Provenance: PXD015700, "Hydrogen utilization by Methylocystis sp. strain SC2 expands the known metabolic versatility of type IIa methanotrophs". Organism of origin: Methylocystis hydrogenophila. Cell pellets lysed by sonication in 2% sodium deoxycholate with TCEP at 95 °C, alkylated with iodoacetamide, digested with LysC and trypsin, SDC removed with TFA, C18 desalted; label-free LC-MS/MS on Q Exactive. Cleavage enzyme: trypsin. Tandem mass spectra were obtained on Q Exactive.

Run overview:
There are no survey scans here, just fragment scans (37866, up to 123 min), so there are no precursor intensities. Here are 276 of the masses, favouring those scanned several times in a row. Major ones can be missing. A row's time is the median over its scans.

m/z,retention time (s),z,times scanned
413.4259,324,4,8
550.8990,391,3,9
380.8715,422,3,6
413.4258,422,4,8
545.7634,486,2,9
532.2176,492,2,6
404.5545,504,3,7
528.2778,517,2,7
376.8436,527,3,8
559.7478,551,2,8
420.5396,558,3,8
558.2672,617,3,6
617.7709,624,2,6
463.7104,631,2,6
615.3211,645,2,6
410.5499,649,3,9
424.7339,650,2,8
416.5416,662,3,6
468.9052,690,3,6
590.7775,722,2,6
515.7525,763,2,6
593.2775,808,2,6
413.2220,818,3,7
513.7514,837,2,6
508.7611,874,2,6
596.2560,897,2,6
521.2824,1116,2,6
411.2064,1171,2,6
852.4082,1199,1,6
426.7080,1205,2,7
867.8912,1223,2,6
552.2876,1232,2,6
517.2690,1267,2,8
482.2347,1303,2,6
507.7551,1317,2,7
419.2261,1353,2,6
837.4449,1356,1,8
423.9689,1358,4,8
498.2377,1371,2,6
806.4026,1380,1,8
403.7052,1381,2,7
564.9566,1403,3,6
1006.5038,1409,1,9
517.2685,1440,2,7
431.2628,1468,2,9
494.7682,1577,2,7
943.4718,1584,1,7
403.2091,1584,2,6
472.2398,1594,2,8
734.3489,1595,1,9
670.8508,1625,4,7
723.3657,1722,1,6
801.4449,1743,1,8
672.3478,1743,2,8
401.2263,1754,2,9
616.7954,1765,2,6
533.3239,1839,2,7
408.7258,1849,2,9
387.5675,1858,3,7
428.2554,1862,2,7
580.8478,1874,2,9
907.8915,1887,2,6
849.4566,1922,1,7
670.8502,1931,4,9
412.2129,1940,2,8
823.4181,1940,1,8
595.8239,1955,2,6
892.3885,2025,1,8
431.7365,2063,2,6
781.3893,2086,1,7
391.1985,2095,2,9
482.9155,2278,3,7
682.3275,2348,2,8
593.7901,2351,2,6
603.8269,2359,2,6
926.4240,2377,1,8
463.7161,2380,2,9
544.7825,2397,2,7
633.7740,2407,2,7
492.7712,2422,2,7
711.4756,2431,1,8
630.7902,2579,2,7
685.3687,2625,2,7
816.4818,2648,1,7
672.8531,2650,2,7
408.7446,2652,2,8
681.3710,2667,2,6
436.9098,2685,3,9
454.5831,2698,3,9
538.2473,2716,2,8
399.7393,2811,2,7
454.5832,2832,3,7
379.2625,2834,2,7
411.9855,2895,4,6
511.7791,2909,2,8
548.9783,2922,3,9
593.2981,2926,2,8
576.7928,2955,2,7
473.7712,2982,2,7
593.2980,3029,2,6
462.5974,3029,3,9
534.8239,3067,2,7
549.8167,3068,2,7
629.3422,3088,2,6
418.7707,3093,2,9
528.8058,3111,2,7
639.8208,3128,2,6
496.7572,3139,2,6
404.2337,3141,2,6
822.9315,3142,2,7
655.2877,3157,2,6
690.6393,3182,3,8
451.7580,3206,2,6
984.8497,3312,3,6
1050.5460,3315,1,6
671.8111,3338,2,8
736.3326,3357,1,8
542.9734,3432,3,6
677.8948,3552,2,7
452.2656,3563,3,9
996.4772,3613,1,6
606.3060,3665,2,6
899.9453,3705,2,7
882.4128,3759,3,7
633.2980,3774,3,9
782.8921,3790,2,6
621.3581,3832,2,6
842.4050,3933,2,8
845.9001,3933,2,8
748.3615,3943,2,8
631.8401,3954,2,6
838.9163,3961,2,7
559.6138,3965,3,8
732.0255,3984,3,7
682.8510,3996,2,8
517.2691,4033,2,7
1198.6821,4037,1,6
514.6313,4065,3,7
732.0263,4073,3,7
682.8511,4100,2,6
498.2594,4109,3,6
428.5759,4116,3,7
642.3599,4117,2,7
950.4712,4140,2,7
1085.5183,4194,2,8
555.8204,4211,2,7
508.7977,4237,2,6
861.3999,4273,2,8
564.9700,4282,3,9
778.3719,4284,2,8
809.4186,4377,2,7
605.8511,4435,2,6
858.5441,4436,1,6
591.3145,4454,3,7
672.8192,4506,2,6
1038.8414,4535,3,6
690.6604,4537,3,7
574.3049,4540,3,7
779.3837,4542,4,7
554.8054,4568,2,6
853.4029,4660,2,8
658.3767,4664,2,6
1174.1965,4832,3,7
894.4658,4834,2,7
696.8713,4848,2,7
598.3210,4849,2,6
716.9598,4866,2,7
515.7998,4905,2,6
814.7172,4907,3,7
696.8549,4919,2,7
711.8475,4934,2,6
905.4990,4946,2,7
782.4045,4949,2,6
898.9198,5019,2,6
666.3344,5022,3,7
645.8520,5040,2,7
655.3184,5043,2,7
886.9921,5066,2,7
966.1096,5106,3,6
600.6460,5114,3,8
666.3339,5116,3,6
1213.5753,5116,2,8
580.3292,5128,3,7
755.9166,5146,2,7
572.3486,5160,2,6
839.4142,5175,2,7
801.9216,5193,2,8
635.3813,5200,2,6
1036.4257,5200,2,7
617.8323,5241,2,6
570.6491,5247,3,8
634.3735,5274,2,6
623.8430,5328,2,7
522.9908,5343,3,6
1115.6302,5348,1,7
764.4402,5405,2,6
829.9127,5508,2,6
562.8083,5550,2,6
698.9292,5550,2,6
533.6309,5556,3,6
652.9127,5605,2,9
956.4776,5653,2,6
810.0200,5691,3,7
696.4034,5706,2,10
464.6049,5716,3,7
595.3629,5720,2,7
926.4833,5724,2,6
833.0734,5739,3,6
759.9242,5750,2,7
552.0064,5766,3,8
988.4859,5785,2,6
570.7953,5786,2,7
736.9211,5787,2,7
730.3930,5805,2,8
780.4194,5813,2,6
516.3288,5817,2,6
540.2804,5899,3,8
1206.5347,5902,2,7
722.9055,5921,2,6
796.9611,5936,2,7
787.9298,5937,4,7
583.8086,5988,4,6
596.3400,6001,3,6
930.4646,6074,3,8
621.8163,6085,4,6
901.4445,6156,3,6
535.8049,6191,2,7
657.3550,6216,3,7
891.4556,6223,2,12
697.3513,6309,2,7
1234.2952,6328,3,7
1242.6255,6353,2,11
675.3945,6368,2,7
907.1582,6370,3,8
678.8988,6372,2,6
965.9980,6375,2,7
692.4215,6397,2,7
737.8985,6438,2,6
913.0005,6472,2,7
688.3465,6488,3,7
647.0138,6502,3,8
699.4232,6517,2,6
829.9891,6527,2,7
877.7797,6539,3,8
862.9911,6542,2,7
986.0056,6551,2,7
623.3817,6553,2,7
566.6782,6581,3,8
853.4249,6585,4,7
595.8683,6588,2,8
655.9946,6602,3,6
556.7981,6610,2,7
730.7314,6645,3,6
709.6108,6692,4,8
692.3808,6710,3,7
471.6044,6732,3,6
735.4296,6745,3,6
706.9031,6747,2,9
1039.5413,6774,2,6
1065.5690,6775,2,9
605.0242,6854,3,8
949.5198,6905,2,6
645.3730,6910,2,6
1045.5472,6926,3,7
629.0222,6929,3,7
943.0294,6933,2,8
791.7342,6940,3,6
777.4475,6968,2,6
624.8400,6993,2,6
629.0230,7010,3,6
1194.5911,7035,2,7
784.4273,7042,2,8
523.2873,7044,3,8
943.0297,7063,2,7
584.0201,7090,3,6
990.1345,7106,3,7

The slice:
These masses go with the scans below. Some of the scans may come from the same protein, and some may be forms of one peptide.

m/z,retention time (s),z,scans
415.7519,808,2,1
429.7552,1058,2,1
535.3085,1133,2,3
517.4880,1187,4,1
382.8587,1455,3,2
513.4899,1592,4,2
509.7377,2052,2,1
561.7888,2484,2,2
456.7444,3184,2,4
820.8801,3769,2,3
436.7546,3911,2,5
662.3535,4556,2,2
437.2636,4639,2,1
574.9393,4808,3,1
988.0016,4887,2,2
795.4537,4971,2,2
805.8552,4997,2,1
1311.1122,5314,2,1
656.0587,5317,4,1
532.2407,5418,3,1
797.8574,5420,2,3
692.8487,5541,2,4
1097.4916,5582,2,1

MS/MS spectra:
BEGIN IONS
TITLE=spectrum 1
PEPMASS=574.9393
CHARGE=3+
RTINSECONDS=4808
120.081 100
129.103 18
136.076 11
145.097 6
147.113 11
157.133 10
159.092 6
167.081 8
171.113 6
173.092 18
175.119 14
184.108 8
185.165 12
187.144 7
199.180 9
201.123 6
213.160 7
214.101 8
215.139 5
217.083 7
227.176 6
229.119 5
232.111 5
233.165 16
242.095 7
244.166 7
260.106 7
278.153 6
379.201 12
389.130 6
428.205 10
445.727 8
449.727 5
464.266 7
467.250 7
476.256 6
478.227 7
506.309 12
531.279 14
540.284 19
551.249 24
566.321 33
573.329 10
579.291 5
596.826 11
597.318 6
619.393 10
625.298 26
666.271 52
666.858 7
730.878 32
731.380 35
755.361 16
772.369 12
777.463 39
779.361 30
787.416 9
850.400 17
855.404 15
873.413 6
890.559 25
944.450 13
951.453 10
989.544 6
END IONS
Putative peptide: KYADFFTAIDGDTMK
Chance of being right: 0.99
Close rivals: n/a
From: Nitrous-oxide reductase (nosZ, A0A9W6GZE9, Methylocystis echinoides)
Peak assignments: F immonium = 120.081, y(1)-H2O = 129.103, Y immonium = 136.076, int TA-CO = 145.097, y(1) = 147.113, int TA = 173.092, int ID-CO = 201.123, int DT = 217.083, int ID = 229.119, y(2) = 278.153, y(3) = 379.201, int DGDT = 389.130, b(7)-H2O 2+ = 428.205, b(4) = 478.227, y(5) = 551.249, b(5) = 625.298, y(6) = 666.271, b(6) = 772.369, y(7) = 779.361, y(8) = 850.400, b(7)-H2O = 855.404, b(7) = 873.413, b(8) = 944.450, y(9) = 951.453

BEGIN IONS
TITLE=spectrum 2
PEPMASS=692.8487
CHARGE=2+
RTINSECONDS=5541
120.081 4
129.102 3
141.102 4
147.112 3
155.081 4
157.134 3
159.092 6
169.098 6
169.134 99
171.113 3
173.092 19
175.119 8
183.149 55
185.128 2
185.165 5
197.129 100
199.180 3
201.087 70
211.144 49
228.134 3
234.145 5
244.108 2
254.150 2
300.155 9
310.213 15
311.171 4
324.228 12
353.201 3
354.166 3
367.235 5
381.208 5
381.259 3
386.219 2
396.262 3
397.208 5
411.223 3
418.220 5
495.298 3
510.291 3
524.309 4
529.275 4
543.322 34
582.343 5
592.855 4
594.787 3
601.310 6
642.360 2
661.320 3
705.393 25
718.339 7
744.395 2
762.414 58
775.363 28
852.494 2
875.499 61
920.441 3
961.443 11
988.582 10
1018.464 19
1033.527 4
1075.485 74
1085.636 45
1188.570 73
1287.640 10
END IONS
Putative peptide: unknown

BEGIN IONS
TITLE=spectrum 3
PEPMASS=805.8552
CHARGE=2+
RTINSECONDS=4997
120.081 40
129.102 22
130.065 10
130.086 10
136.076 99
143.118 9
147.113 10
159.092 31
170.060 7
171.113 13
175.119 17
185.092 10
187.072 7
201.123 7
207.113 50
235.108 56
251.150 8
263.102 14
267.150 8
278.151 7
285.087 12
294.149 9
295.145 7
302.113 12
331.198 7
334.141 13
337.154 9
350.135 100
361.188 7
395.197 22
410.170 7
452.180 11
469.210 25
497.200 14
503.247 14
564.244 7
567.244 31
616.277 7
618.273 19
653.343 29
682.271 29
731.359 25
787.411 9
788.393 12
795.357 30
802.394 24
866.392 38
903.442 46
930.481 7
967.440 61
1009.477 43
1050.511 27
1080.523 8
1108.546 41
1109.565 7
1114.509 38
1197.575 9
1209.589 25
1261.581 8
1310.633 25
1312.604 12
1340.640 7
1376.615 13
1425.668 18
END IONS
Putative peptide: YADFFTAIDGDTM[Oxidation]K
Chance of being right: 0.99
Close rivals: n/a
From: Nitrous-oxide reductase (nosZ, A0A9W6GZE9, Methylocystis echinoides)
Peak assignments: F immonium = 120.081, y(1)-H2O = 129.102, y(1)-NH3 = 130.086, Y immonium = 136.076, y(1) = 147.113, int AD = 187.072, a(2) = 207.113, b(2) = 235.108, int DF = 263.102, int FF-CO = 267.150, y(2) = 294.149, int FF = 295.145, y(3)-CH4SO = 331.198, int ADF = 334.141, b(3) = 350.135, y(3) = 395.197, int DFF = 410.170, a(4) = 469.210, b(4) = 497.200, y(5)-CH4SO = 503.247, y(5) = 567.244, y(6)-CH4SO = 618.273, y(6) = 682.271, y(7)-CH4SO = 731.359, y(7) = 795.357, y(8)-CH4SO = 802.394, y(8) = 866.392, y(9)-CH4SO = 903.442, y(9) = 967.440, y(10)-CH4SO = 1050.511, y(10) = 1114.509, y(11)-CH4SO = 1197.575, y(11) = 1261.581, y(12)-CH4SO = 1312.604, y(12) = 1376.615

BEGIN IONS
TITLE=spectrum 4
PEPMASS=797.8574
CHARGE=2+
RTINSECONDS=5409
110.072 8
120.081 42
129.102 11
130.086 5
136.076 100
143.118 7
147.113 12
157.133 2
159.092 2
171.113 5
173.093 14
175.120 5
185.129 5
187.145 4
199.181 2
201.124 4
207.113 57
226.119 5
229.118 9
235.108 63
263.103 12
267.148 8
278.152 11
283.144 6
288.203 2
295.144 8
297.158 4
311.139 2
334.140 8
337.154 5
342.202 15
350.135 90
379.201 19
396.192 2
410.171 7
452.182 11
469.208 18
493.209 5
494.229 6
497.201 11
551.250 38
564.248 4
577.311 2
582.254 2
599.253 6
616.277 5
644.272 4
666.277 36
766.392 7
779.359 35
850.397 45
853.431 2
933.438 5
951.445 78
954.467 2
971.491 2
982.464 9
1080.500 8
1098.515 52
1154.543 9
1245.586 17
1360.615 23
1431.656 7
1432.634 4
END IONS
Against scan 3, this peptide measures about 16.00 Da lighter. Recurring here: scan 3's b(2), b(3), b(4) and y(1). Moved by the same mass: that scan's y(2) to 278.152, y(3) to 379.201, y(5) to 551.250, y(6) to 666.277, y(7) to 779.359.
Putative peptide: YADFFTAIDGDTMK
Chance of being right: 0.99
Close rivals: n/a
From: Nitrous-oxide reductase (nosZ, A0A9W6GZE9, Methylocystis echinoides)
Peak assignments: F immonium = 120.081, y(1)-H2O = 129.102, y(1)-NH3 = 130.086, Y immonium = 136.076, y(1) = 147.113, int AI-CO = 157.133, int TA = 173.093, int AI = 185.129, int ID-CO = 201.124, a(2) = 207.113, int ID = 229.118, b(2) = 235.108, int DF = 263.103, int FF-CO = 267.148, y(2) = 278.152, int FF = 295.144, int ADF = 334.140, b(3) = 350.135, y(3) = 379.201, int FFT = 396.192, int DFF = 410.171, a(4) = 469.208, y(4) = 494.229, b(4) = 497.201, y(5) = 551.250, a(5) = 616.277, b(5) = 644.272, y(6) = 666.277, y(7) = 779.359, y(8) = 850.397, y(9)-H2O = 933.438, y(9) = 951.445, y(10)-H2O = 1080.500, y(10) = 1098.515, y(11) = 1245.586, y(12) = 1360.615, y(13) = 1431.656

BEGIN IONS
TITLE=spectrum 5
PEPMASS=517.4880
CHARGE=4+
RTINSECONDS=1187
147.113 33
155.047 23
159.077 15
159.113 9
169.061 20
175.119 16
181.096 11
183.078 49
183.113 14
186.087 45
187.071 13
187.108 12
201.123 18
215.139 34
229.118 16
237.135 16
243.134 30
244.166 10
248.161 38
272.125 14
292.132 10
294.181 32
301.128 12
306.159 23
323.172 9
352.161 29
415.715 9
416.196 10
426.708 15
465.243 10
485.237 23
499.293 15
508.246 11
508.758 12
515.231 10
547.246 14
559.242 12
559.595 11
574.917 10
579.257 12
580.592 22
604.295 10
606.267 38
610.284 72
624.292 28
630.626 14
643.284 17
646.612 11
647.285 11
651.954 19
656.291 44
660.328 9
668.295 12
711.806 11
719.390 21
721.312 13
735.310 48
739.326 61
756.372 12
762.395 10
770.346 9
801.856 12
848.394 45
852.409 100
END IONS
Putative peptide: LDVHYQPGHNHTSM[Oxidation]GETK
Chance of being right: 0.99
Close rivals: n/a
From: Nitrous-oxide reductase (nosZ, A0A9W6GZE9, Methylocystis echinoides)
Peak assignments: y(1) = 147.113, a(2) = 201.123, b(2) = 229.118, y(2) = 248.161, b(4) = 465.243, y(10) 2+ = 579.257, y(15) 3+ = 580.592, y(6)-CH4SO = 604.295, y(12)-CH4SO 2+ = 624.292, y(12)-H2O 2+ = 647.285, y(17) 3+ = 651.954, y(12) 2+ = 656.291, y(6) = 668.295, y(13)-NH3 2+ = 711.806, b(6) = 756.372, y(14) 2+ = 801.856

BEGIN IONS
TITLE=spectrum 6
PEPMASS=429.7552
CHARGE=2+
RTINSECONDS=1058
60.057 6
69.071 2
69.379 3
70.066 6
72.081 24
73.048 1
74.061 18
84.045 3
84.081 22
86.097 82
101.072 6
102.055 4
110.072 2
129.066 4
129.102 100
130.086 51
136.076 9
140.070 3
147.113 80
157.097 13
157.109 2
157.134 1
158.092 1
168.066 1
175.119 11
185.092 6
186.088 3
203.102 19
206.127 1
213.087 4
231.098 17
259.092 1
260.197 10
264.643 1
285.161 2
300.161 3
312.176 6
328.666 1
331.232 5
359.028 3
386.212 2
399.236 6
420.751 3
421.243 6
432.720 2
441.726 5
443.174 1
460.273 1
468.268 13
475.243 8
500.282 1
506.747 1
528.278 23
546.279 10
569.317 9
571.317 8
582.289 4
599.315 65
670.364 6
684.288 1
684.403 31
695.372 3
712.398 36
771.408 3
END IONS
Putative peptide: RIEEAIK
Chance of being right: 0.85
Close rivals: none of these (confidence 0.15)
From: Nitrous-oxide reductase (nosZ, A0A9W6GZE9, Methylocystis echinoides)
Peak assignments: E-H2O immonium = 84.045, K-NH3 immonium = 84.081, L/I immonium = 86.097, E immonium = 102.055, y(1)-H2O = 129.102, y(1)-NH3 = 130.086, y(1) = 147.113, int EE-CO = 231.098, int EE = 259.092, y(2) = 260.197, b(4) 2+ = 264.643, b(5) 2+ = 300.161, y(3) = 331.232, b(3) = 399.236, precursor-H2O 2+ = 420.751, precursor-NH3 2+ = 421.243, y(4) = 460.273, a(4) = 500.282, b(4) = 528.278, a(5) = 571.317, b(5)-NH3 = 582.289, b(5) = 599.315, a(6) = 684.403, b(6)-NH3 = 695.372, b(6) = 712.398
Likely co-fragmented peptide: GVTEETTTGVHR (3+), giving b(2) = 157.097, y(1) = 175.119, y(2) = 312.176, y(4) = 468.268, y(5) = 569.317, y(6) = 670.364, y(7) = 771.408

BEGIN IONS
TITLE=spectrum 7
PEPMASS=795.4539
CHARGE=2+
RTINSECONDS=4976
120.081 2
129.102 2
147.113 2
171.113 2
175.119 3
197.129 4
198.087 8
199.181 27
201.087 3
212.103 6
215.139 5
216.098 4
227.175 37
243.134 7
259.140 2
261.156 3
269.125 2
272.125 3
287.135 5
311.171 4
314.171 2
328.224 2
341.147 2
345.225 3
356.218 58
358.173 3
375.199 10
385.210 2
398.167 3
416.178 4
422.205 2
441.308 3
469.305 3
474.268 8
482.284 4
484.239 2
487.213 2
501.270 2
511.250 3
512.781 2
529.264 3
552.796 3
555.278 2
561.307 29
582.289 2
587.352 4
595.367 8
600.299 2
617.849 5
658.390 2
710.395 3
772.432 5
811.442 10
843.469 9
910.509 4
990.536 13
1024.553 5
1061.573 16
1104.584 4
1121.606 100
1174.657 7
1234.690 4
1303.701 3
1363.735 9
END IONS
Putative peptide: IIEIPNVTDIHGLR
Chance of being right: 0.99
Close rivals: n/a
From: Nitrous-oxide reductase (nosZ, A0A9W6GZE9, Methylocystis echinoides)
Peak assignments: int GL = 171.113, y(1) = 175.119, a(2) = 199.181, int PN = 212.103, int IE-CO = 215.139, b(2) = 227.175, int IE = 243.134, int PNV = 311.171, a(3) = 328.224, y(3) = 345.225, b(3) = 356.218, a(4) = 441.308, b(4) = 469.305, y(4) = 482.284, y(9) 2+ = 512.781, y(10)-NH3 2+ = 552.796, y(10) 2+ = 561.307, y(5) = 595.367, y(11) 2+ = 617.849, y(6) = 710.395, y(7) = 811.442, y(8) = 910.509, y(9) = 1024.553, y(10)-NH3 = 1104.584, y(10) = 1121.606, y(11) = 1234.690, y(12) = 1363.735
Likely co-fragmented peptide: GSAAELAFANALVNNK (2+), giving y(1) = 147.113, b(3) = 216.098, y(2) = 261.156, b(4) = 287.135, y(3) = 375.199, b(5) = 416.178, y(4) = 474.268, b(6) = 529.264, y(5) = 587.352, b(7) = 600.299, y(6) = 658.390, y(7) = 772.432, y(8) = 843.469, y(9) = 990.536, y(10) = 1061.573, y(11) = 1174.657, y(12) = 1303.701

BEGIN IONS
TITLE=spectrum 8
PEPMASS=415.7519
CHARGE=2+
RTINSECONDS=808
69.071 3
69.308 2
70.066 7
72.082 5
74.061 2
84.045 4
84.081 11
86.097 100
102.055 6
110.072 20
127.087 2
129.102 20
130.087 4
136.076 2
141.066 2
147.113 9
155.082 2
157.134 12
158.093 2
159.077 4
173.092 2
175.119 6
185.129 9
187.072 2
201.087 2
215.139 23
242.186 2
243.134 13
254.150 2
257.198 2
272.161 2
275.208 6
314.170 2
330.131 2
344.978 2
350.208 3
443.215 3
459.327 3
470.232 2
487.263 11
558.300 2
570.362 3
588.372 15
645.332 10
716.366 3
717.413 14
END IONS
Putative peptide: IEEAIKK
Chance of being right: 0.99
Close rivals: n/a
From: Nitrous-oxide reductase (nosZ, A0A9W6GZE9, Methylocystis echinoides)
Peak assignments: E-H2O immonium = 84.045, K-NH3 immonium = 84.081, L/I immonium = 86.097, E immonium = 102.055, y(1)-H2O = 129.102, y(1)-NH3 = 130.087, y(1) = 147.113, int AI-CO = 157.134, int EA-CO = 173.092, int AI = 185.129, int EA = 201.087, a(2) = 215.139, int IK = 242.186, b(2) = 243.134, y(2)-H2O = 257.198, y(2) = 275.208, int EAI = 314.170, int EEA = 330.131, y(6)-H2O 2+ = 350.208, b(4) = 443.215, y(4) = 459.327, y(5)-H2O = 570.362, y(5) = 588.372, y(6) = 717.413

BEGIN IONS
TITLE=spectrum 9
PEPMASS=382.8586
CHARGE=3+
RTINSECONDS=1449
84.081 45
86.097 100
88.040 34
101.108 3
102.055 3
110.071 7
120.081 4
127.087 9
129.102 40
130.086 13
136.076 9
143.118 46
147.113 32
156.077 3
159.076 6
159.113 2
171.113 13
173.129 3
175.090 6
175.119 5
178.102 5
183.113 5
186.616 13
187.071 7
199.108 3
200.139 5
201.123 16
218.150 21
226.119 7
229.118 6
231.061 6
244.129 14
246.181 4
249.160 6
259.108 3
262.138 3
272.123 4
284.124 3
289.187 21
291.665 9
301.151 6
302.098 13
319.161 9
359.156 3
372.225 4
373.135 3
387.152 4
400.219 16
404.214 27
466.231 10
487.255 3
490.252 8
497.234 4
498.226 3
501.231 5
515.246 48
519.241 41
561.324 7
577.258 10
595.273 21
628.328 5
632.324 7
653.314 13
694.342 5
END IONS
Putative peptide: KDGVDLDDAAK
Chance of being right: 0.99
Close rivals: n/a
From: Nitrous-oxide reductase (nosZ, A0A9W6GZE9, Methylocystis echinoides)
Peak assignments: K-NH3 immonium = 84.081, L/I immonium = 86.097, D immonium = 88.040, a(1) = 101.108, y(1)-H2O = 129.102, y(1)-NH3 = 130.086, y(1) = 147.113, int DA-CO = 159.076, int DA = 187.071, y(2)-H2O = 200.139, y(2)-NH3 = 201.123, y(2) = 218.150, b(2)-H2O = 226.119, int DL = 229.118, int DD = 231.061, b(2) = 244.129, int DGV = 272.123, b(3)-NH3 = 284.124, y(3) = 289.187, b(3) = 301.151, int DDA = 302.098, a(4) = 372.225, int DDAA = 373.135, int DGVD = 387.152, b(4) = 400.219, y(4) = 404.214, b(5)-H2O = 497.234, y(5)-H2O = 501.231, b(5) = 515.246, y(5) = 519.241, b(6) = 628.328, y(6) = 632.324

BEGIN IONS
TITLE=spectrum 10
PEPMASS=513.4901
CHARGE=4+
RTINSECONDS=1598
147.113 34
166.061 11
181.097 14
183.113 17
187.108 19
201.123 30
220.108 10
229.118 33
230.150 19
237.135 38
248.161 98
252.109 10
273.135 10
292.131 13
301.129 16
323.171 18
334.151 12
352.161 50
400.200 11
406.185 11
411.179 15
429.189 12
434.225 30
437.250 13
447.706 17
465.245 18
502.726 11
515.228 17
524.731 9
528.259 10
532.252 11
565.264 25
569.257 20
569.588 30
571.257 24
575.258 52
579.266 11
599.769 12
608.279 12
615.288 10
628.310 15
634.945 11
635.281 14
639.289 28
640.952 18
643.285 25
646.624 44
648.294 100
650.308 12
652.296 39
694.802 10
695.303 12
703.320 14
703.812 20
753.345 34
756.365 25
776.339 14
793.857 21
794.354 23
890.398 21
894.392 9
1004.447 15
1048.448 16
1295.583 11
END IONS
Against scan 5, this peptide measures about 15.99 Da lighter. The peaks in common include that scan's b(2), b(4), b(6), y(1) and y(2). Shifted by that mass, divided by the ion's charge: that scan's y(6) to 652.296, y(10) 2+ to 571.257, y(12) 2+ to 648.294, y(14) 2+ to 793.857, y(15) 3+ to 575.258.
Putative peptide: LDVHYQPGHNHTSMGETK
Chance of being right: 0.99
Close rivals: n/a
From: Nitrous-oxide reductase (nosZ, A0A9W6GZE9, Methylocystis echinoides)
Peak assignments: y(1) = 147.113, a(2) = 201.123, b(2) = 229.118, y(2)-H2O = 230.150, int VH = 237.135, y(2) = 248.161, int HN = 252.109, int HY-CO = 273.135, int YQ = 292.131, int HY = 301.129, int DVH = 352.161, int VHY = 400.200, int PGHN = 406.185, int HYQ = 429.189, y(4) = 434.225, a(4) = 437.250, b(4) = 465.245, y(9) 2+ = 502.726, int DVHY = 515.228, int VHYQ = 528.259, y(5) = 565.264, y(10) 2+ = 571.257, y(15) 3+ = 575.258, y(11) 2+ = 599.769, y(16) 3+ = 608.279, b(5) = 628.310, y(12)-H2O 2+ = 639.289, y(17) 3+ = 646.624, y(12) 2+ = 648.294, y(6) = 652.296, y(13)-H2O 2+ = 703.320, y(13)-NH3 2+ = 703.812, y(7) = 753.345, b(6) = 756.365, y(14) 2+ = 793.857, y(14) 2+ M+1 = 794.354, y(8) = 890.398, y(9) = 1004.447, y(12) = 1295.583

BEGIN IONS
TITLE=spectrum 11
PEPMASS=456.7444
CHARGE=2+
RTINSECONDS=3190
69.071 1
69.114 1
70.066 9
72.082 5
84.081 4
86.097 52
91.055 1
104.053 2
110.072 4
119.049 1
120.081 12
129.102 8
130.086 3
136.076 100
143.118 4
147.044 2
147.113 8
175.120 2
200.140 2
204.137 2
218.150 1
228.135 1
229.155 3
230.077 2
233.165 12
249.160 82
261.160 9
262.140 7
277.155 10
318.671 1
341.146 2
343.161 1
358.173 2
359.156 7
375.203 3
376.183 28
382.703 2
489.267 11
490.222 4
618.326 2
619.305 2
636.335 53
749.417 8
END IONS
Putative peptide: YIFINDK
Chance of being right: 0.99
Close rivals: n/a
From: Nitrous-oxide reductase (nosZ, A0A9W6GZE9, Methylocystis echinoides)
Peak assignments: K-NH3 immonium = 84.081, L/I immonium = 86.097, F immonium = 120.081, y(1)-H2O = 129.102, y(1)-NH3 = 130.086, Y immonium = 136.076, y(1) = 147.113, int IN-CO = 200.140, int IN = 228.135, int ND = 230.077, int IF-CO = 233.165, a(2) = 249.160, int IF = 261.160, y(2) = 262.140, b(2) = 277.155, y(5) 2+ = 318.671, int IND = 343.161, y(3)-H2O = 358.173, y(3)-NH3 = 359.156, int FIN = 375.203, y(3) = 376.183, y(4) = 489.267, y(5)-H2O = 618.326, y(5)-NH3 = 619.305, y(5) = 636.335, y(6) = 749.417

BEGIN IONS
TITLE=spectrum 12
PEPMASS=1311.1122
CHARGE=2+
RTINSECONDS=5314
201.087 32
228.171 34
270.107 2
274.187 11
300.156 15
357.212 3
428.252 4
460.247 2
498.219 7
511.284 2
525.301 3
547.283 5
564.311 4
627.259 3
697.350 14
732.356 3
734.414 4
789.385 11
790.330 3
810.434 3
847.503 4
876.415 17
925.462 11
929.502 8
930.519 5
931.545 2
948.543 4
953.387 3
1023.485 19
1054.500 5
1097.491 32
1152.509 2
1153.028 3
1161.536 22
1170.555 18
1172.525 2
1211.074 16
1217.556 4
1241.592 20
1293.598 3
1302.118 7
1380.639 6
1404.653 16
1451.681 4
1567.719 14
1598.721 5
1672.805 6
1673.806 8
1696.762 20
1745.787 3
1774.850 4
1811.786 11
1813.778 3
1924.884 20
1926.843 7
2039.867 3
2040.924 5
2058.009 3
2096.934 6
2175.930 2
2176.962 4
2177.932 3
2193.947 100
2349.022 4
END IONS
Putative peptide: AEVKPGDLDEYYAFFSGGQSGEVR
Chance of being right: 0.99
Close rivals: n/a
From: Nitrous-oxide reductase (nosZ, A0A9W6GZE9, Methylocystis echinoides)
Peak assignments: b(2) = 201.087, int VK = 228.171, int PGD = 270.107, y(2) = 274.187, b(3) = 300.156, int EVK = 357.212, b(4) = 428.252, y(4) = 460.247, int PGDLD = 498.219, b(5) = 525.301, y(5) = 547.283, b(6)-H2O = 564.311, int PGDLDE = 627.259, b(7) = 697.350, y(7) = 732.356, y(8) = 789.385, b(8) = 810.434, y(9) = 876.415, b(9) = 925.462, y(10) = 1023.485, b(10) = 1054.500, y(20) 2+ = 1097.491, y(21)-NH3 2+ = 1153.028, y(21) 2+ = 1161.536, y(11) = 1170.555, y(22) 2+ = 1211.074, b(11) = 1217.556, y(12) = 1241.592, precursor-H2O 2+ = 1302.118, b(12) = 1380.639, y(13) = 1404.653, b(13) = 1451.681, y(14) = 1567.719, b(14) = 1598.721, y(15) = 1696.762, b(15) = 1745.787, y(16) = 1811.786, y(17) = 1924.884, y(19) = 2096.934, y(20)-NH3 = 2176.962

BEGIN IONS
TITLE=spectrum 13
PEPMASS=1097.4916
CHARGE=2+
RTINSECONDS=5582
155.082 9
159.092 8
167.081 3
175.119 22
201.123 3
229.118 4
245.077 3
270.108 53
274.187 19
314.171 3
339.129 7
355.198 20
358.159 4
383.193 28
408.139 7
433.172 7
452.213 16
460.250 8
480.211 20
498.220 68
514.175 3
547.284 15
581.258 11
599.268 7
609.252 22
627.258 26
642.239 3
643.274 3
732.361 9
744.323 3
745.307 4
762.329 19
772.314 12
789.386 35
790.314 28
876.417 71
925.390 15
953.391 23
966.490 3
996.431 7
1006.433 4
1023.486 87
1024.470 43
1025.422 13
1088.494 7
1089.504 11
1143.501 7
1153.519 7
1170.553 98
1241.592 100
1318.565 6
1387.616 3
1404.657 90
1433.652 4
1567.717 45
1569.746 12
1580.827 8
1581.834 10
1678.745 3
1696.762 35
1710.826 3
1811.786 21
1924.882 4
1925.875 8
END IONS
Relative to scan 12, the neutral mass is about 427.24 Da lighter. Recurring here: that scan's y(10), y(11), y(12), y(13), y(14), y(15), y(16) and y(17). Moved by the same mass: scan 12's b(7) to 270.108 (b(3) here), b(8) to 383.193 (b(4) here), b(9) to 498.220 (b(5) here), b(10) to 627.258 (b(6) here), b(12) to 953.391 (b(8) here).
Putative peptide: PGDLDEYYAFFSGGQSGEVR
Chance of being right: 0.99
Close rivals: n/a
From: Nitrous-oxide reductase (nosZ, A0A9W6GZE9, Methylocystis echinoides)
Peak assignments: b(2) = 155.082, y(1) = 175.119, int DL-CO = 201.123, int DL = 229.118, int DE = 245.077, b(3) = 270.108, y(2) = 274.187, a(4) = 355.198, int LDE = 358.159, b(4) = 383.193, int DEY = 408.139, y(4) = 460.250, b(5)-H2O = 480.211, b(5) = 498.220, y(5) = 547.284, a(6) = 599.268, b(6)-H2O = 609.252, b(6) = 627.258, y(7) = 732.361, b(7)-H2O = 772.314, y(8) = 789.386, y(9) = 876.417, a(8) = 925.390, b(8) = 953.391, y(10) = 1023.486, precursor-H2O 2+ = 1088.494, y(11)-NH3 = 1153.519, y(11) = 1170.553, y(12) = 1241.592, b(11) = 1318.565, y(13)-NH3 = 1387.616, y(13) = 1404.657, y(14) = 1567.717, y(15)-H2O = 1678.745, y(15) = 1696.762, y(16) = 1811.786, y(17) = 1924.882, y(17) M+1 = 1925.875

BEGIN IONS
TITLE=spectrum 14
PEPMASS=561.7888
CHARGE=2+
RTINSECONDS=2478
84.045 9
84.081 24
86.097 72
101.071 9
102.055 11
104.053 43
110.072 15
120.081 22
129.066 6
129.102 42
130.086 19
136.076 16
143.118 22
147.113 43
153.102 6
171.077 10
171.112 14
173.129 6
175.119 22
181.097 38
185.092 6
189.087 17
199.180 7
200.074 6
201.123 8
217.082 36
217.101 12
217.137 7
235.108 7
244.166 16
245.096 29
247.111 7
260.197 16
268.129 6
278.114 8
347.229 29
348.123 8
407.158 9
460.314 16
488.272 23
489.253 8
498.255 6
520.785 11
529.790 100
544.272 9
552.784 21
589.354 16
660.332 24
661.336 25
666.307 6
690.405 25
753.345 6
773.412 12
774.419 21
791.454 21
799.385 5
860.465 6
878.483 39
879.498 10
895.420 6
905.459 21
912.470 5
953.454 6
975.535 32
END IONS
Putative peptide: M[Oxidation]PSTTELSLK
Chance of being right: 0.99
Close rivals: n/a
From: Cytochrome c (EHO51_13850, A0A3G8M939, Methylocystis rosea)
Peak assignments: E-H2O immonium = 84.045, K-NH3 immonium = 84.081, L/I immonium = 86.097, E immonium = 102.055, M immonium = 104.053, y(1)-H2O = 129.102, y(1)-NH3 = 130.086, y(1) = 147.113, int ST-H2O = 171.077, int LS-CO = 173.129, b(2)-CH4SO = 181.097, int PS = 185.092, int ST = 189.087, int LS = 201.123, a(2) = 217.101, b(2) = 245.096, y(2) = 260.197, b(3)-CH4SO = 268.129, y(3) = 347.229, y(4) = 460.314, y(9) 2+ = 488.272, precursor-CH4SO 2+ = 529.790, precursor-H2O 2+ = 552.784, y(5) = 589.354, y(6) = 690.405, y(7)-NH3 = 774.419, y(7) = 791.454, b(8)-CH4SO = 799.385, y(8)-H2O = 860.465, y(8) = 878.483, b(9)-CH4SO = 912.470, y(9) = 975.535

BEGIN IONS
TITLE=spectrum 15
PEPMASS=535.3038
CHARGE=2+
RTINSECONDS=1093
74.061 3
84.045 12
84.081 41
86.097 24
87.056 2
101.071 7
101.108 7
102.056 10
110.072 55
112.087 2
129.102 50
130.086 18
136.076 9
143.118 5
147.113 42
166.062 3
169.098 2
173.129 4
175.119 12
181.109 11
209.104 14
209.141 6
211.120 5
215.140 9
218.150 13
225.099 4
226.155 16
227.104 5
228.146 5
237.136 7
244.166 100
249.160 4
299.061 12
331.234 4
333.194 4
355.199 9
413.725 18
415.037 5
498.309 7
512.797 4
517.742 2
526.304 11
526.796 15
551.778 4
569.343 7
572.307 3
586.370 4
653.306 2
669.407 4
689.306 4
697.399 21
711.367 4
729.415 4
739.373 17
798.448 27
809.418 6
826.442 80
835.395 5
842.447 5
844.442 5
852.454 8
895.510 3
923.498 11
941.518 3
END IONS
Putative peptide: ARPTSPELAK
Chance of being right: 0.90
Close rivals: n/a
From: Transposase (F7D13_09600, A0ABX6EHZ7, Methylocystis rosea)
Peak assignments: T immonium = 74.061, E-H2O immonium = 84.045, K-NH3 immonium = 84.081, L/I immonium = 86.097, K immonium = 101.108, E immonium = 102.056, R-NH3 immonium = 112.087, y(1)-H2O = 129.102, y(1)-NH3 = 130.086, y(1) = 147.113, b(2)-NH3 = 211.120, y(2) = 218.150, b(2) = 228.146, y(3) = 331.234, precursor-H2O 2+ = 526.304, precursor-NH3 2+ = 526.796, b(7) = 739.373, b(8) = 852.454, b(9) = 923.498

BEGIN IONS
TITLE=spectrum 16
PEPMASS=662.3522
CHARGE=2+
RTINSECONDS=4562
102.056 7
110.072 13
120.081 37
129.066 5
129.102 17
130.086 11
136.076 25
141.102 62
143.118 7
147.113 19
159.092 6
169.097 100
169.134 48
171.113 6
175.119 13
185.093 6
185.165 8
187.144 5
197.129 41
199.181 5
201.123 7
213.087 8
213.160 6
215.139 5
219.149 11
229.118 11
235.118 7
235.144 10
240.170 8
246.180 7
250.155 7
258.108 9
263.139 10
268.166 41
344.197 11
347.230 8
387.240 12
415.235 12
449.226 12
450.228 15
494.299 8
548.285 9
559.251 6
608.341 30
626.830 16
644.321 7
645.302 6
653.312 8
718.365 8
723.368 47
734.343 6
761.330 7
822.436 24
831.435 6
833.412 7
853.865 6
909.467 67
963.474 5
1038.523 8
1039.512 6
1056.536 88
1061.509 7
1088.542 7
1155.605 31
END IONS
Putative peptide: APVFSVDNFTVK
Chance of being right: 0.99
Close rivals: n/a
From: Nitrous-oxide reductase (nosZ, A0A9W6GZE9, Methylocystis echinoides)
Peak assignments: F immonium = 120.081, y(1)-H2O = 129.102, y(1)-NH3 = 130.086, a(2) = 141.102, y(1) = 147.113, b(2) = 169.097, int PV-CO = 169.134, int PV = 197.129, int TV = 201.123, a(3) = 240.170, y(2) = 246.180, b(3)-H2O = 250.155, b(3) = 268.166, int PVF = 344.197, y(3) = 347.230, a(4) = 387.240, b(4) = 415.235, y(4) = 494.299, y(5) = 608.341, y(11) 2+ = 626.830, y(6) = 723.368, y(7) = 822.436, y(8) = 909.467, y(9)-H2O = 1038.523, y(9)-NH3 = 1039.512, y(9) = 1056.536, y(10) = 1155.605

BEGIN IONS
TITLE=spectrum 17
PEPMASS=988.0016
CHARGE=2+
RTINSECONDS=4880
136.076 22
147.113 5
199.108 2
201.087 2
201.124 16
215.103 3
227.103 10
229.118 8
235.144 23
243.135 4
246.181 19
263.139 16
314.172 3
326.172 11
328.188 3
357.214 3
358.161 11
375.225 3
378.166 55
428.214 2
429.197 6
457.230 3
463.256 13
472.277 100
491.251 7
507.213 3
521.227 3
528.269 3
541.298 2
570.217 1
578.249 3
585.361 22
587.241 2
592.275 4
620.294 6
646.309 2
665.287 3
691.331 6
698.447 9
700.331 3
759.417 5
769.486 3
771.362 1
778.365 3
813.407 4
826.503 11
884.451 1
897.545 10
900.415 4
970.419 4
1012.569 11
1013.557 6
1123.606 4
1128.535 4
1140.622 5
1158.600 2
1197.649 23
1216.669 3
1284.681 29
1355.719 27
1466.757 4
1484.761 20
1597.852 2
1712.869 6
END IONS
Putative peptide: YVDIEASGQDAGALLPEVK
Chance of being right: 0.99
Close rivals: n/a
From: Zinc-finger domain-containing protein (EHO51_20030, A0A3G8MCW8, Methylocystis rosea)
Peak assignments: Y immonium = 136.076, y(1) = 147.113, int PE-CO = 199.108, int EA = 201.087, int DI-CO = 201.124, int VD = 215.103, int PE = 227.103, int DI = 229.118, a(2) = 235.144, int IE = 243.135, y(2) = 246.181, b(2) = 263.139, int IEA = 314.172, int PEV = 326.172, int VDI = 328.188, y(3)-H2O = 357.214, int DIE = 358.161, y(3) = 375.225, b(3) = 378.166, int DIEA = 429.197, int VDIE = 457.230, a(4) = 463.256, y(4) = 472.277, b(4) = 491.251, y(5) = 585.361, b(5) = 620.294, b(6) = 691.331, y(6) = 698.447, y(7) = 769.486, b(7) = 778.365, y(8) = 826.503, y(9) = 897.545, y(10) = 1012.569, y(11)-NH3 = 1123.606, y(11) = 1140.622, y(12) = 1197.649, y(13) = 1284.681, y(14) = 1355.719, y(15)-H2O = 1466.757, y(15) = 1484.761, y(16) = 1597.852, y(17) = 1712.869

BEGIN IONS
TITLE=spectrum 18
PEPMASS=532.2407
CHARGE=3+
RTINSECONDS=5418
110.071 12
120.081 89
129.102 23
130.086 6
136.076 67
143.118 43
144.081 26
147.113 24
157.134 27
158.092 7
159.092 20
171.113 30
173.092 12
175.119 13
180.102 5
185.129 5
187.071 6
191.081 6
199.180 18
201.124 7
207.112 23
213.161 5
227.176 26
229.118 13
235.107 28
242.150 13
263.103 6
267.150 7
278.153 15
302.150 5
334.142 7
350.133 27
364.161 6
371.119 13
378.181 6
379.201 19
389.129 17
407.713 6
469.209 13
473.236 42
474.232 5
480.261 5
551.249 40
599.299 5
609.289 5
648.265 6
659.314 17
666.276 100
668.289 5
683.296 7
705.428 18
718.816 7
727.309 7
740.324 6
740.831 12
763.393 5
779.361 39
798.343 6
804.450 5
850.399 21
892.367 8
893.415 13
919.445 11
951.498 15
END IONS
Same neutral mass as scan 4, in a different charge state and at about the same time. The peaks in common include scan 4's b(3), y(1), y(2), y(3), y(5), y(6), y(7) and y(8).
Putative peptide: YADFFTAIDGDTMK
Chance of being right: 0.99
Close rivals: n/a
From: Nitrous-oxide reductase (nosZ, A0A9W6GZE9, Methylocystis echinoides)
Peak assignments: F immonium = 120.081, y(1)-H2O = 129.102, y(1)-NH3 = 130.086, Y immonium = 136.076, y(1) = 147.113, int AI-CO = 157.134, int TA = 173.092, int AI = 185.129, int AD = 187.071, int ID-CO = 201.124, a(2) = 207.112, int ID = 229.118, b(2) = 235.107, int DF = 263.103, y(2) = 278.153, int ADF = 334.142, b(3) = 350.133, y(3) = 379.201, int DGDT = 389.129, y(5) = 551.249, y(6)-H2O = 648.265, y(6) = 666.276, b(6)-H2O = 727.309, y(7) = 779.361, b(7)-H2O = 798.343, y(8) = 850.399

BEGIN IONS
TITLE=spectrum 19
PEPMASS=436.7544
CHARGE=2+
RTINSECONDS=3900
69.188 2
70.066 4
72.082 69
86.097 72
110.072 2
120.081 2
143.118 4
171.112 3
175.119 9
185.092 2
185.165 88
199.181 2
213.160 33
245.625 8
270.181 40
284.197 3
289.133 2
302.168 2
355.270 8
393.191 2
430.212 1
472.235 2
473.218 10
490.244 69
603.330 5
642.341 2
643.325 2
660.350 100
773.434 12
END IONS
Putative peptide: VLGLPSMR
Chance of being right: 0.99
Close rivals: n/a
From: Nitrous-oxide reductase (nosZ, A0A9W6GZE9, Methylocystis echinoides)
Peak assignments: P immonium = 70.066, V immonium = 72.082, L/I immonium = 86.097, int LG-CO = 143.118, int LG = 171.112, y(1) = 175.119, int PS = 185.092, a(2) = 185.165, b(2) = 213.160, y(4) 2+ = 245.625, b(3) = 270.181, int LGL = 284.197, y(2)-NH3 = 289.133, y(5) 2+ = 302.168, y(3) = 393.191, y(4)-H2O = 472.235, y(4)-NH3 = 473.218, y(4) = 490.244, y(5) = 603.330, y(6)-H2O = 642.341, y(6)-NH3 = 643.325, y(6) = 660.350, y(7) = 773.434

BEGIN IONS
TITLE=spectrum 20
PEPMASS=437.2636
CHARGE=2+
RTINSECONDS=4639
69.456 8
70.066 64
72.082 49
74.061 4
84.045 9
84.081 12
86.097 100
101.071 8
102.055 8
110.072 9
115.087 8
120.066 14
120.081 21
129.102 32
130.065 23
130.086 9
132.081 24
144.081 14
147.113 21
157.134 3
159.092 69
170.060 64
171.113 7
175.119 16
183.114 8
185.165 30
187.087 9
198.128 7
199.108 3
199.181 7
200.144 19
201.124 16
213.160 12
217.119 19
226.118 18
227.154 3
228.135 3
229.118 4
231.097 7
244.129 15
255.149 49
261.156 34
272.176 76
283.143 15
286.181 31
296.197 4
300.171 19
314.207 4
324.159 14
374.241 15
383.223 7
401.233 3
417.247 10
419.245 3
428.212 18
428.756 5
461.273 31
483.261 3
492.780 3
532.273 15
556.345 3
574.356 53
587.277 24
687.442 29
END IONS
Putative peptide: WLLSLNK
Chance of being right: 0.99
Close rivals: n/a
From: Nitrous-oxide reductase (nosZ, A0A9W6GZE9, Methylocystis echinoides)
Peak assignments: K-NH3 immonium = 84.081, L/I immonium = 86.097, y(1)-H2O = 129.102, y(1)-NH3 = 130.086, y(1) = 147.113, W immonium = 159.092, y(2)-NH3 = 244.129, y(2) = 261.156, a(2) = 272.176, int LLS-H2O = 296.197, b(2) = 300.171, int LLS = 314.207, y(3) = 374.241, precursor-NH3 2+ = 428.756, y(4) = 461.273, y(5)-H2O = 556.345, y(5) = 574.356, y(6) = 687.442

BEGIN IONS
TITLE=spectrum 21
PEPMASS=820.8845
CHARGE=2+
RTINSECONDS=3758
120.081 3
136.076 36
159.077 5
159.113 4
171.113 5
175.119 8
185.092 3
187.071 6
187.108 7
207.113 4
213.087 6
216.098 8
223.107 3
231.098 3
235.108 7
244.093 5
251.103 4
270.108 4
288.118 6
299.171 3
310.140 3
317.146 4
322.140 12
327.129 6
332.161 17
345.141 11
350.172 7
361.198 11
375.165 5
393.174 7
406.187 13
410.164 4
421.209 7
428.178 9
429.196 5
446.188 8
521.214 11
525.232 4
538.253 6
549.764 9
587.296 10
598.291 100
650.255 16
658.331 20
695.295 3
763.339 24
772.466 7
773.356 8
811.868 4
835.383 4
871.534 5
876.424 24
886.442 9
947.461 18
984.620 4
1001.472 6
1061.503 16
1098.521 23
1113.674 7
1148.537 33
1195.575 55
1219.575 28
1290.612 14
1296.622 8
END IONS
Putative peptide: unknown

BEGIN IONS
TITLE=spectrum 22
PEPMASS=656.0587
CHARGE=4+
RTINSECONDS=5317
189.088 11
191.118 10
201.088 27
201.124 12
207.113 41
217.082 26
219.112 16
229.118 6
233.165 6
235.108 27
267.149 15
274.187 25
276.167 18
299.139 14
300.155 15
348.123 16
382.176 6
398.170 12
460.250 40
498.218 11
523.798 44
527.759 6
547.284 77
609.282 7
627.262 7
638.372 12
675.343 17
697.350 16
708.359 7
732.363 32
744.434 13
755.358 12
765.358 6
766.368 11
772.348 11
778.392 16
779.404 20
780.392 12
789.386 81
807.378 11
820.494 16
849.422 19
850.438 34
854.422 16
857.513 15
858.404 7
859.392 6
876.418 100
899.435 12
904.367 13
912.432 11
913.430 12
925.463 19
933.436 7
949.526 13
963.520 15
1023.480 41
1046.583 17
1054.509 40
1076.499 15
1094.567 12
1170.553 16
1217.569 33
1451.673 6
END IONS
The same neutral mass as scan 12, in a different charge state and at about the same time. The peaks in common include scan 12's y(2), y(4), y(5), y(7), y(8), y(9), y(10) and y(11).
Putative peptide: AEVKPGDLDEYYAFFSGGQSGEVR
Chance of being right: 0.99
Close rivals: n/a
From: Nitrous-oxide reductase (nosZ, A0A9W6GZE9, Methylocystis echinoides)
Peak assignments: int AF-CO = 191.118, b(2) = 201.088, int EV-CO = 201.124, int YA-CO = 207.113, int AF = 219.112, int EV = 229.118, int YA = 235.108, y(2) = 274.187, b(3) = 300.155, int YAF = 382.176, int YYA = 398.170, y(4) = 460.250, int PGDLD = 498.218, b(10) 2+ = 527.759, y(5) = 547.284, b(11) 2+ = 609.282, int PGDLDE = 627.262, y(6) = 675.343, b(7) = 697.350, y(7) = 732.363, y(8) = 789.386, y(9)-H2O = 858.404, y(9)-NH3 = 859.392, y(9) = 876.418, b(9) = 925.463, y(10) = 1023.480, b(10) = 1054.509, y(11) = 1170.553, b(11) = 1217.569, b(13) = 1451.673

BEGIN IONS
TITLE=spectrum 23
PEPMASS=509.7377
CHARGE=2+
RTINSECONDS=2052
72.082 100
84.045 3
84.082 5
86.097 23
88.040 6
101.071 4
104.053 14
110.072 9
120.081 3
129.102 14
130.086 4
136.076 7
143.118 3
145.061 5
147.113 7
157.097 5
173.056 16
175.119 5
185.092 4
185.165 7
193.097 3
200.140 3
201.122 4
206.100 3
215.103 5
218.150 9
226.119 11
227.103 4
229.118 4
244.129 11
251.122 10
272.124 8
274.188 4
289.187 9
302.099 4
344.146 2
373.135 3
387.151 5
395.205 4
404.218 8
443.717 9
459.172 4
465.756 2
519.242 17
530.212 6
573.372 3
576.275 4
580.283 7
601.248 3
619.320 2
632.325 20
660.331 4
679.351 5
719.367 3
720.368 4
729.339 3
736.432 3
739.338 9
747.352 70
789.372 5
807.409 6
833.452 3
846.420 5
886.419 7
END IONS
Relative to scan 9, this peptide measures about 128.09 Da lighter. Shared peaks include scan 9's y(1), y(2), y(3), y(4), y(5) and y(6). Moved by the same mass: that scan's b(3) to 173.056 (b(2) here), b(4) to 272.124 (b(3) here), b(5) to 387.151 (b(4) here).
Putative peptide: DGVDLDDAAK
Chance of being right: 0.99
Close rivals: n/a
From: Nitrous-oxide reductase (nosZ, A0A9W6GZE9, Methylocystis echinoides)
Peak assignments: V immonium = 72.082, K-NH3 immonium = 84.082, L/I immonium = 86.097, a(1) = 88.040, y(1)-H2O = 129.102, y(1)-NH3 = 130.086, a(2) = 145.061, y(1) = 147.113, int GV = 157.097, b(2) = 173.056, y(2)-H2O = 200.140, y(2)-NH3 = 201.122, int VD = 215.103, y(2) = 218.150, int DL = 229.118, a(3) = 244.129, y(5)-H2O 2+ = 251.122, b(3) = 272.124, y(3) = 289.187, int DDA = 302.099, int DLD = 344.146, int DDAA = 373.135, b(4) = 387.151, y(4) = 404.218, int DLDD = 459.172, y(5) = 519.242, y(6) = 632.325, y(7)-H2O = 729.339, y(7) = 747.352, y(8) = 846.420, y(9)-NH3 = 886.419

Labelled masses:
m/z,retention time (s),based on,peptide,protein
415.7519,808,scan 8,IEEAIKK,nosZ
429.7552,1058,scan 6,RIEEAIK,nosZ
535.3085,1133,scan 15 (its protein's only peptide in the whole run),ARPTSPELAK,Transposase (A0ABX6EHZ7) (rests on one peptide)
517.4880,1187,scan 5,LDVHYQPGHNHTSM[Oxidation]GETK,nosZ
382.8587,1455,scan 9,KDGVDLDDAAK,nosZ
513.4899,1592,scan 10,LDVHYQPGHNHTSMGETK,nosZ
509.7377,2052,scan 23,DGVDLDDAAK,nosZ
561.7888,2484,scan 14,M[Oxidation]PSTTELSLK,Cytochrome c (A0A3G8M939)
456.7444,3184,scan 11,YIFINDK,nosZ
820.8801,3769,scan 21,unknown,-
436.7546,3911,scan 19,VLGLPSMR,nosZ
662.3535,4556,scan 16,APVFSVDNFTVK,nosZ
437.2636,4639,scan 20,WLLSLNK,nosZ
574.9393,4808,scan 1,KYADFFTAIDGDTMK,nosZ
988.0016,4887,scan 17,YVDIEASGQDAGALLPEVK,Zinc-finger domain-containing protein (A0A3G8MCW8)
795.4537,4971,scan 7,IIEIPNVTDIHGLR,nosZ
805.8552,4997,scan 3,YADFFTAIDGDTM[Oxidation]K,nosZ
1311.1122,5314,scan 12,AEVKPGDLDEYYAFFSGGQSGEVR,nosZ
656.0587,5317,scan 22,AEVKPGDLDEYYAFFSGGQSGEVR,nosZ
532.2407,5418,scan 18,YADFFTAIDGDTMK,nosZ
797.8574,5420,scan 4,YADFFTAIDGDTMK,nosZ
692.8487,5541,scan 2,unknown,-
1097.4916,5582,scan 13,PGDLDEYYAFFSGGQSGEVR,nosZ

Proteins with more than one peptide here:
- Scans 1, 3, 4, 5, 6, 7, 8, 9, 10, 11, 12, 13, 16, 18, 19, 20, 22 and 23: 14 peptides of Nitrous-oxide reductase (nosZ, A0A9W6GZE9, Methylocystis echinoides). These scans cover residues 56-87, 153-159, 177-190, 225-239, 293-300, 429-446, 452-458, 530-540 and 556-567 of its 642 residues.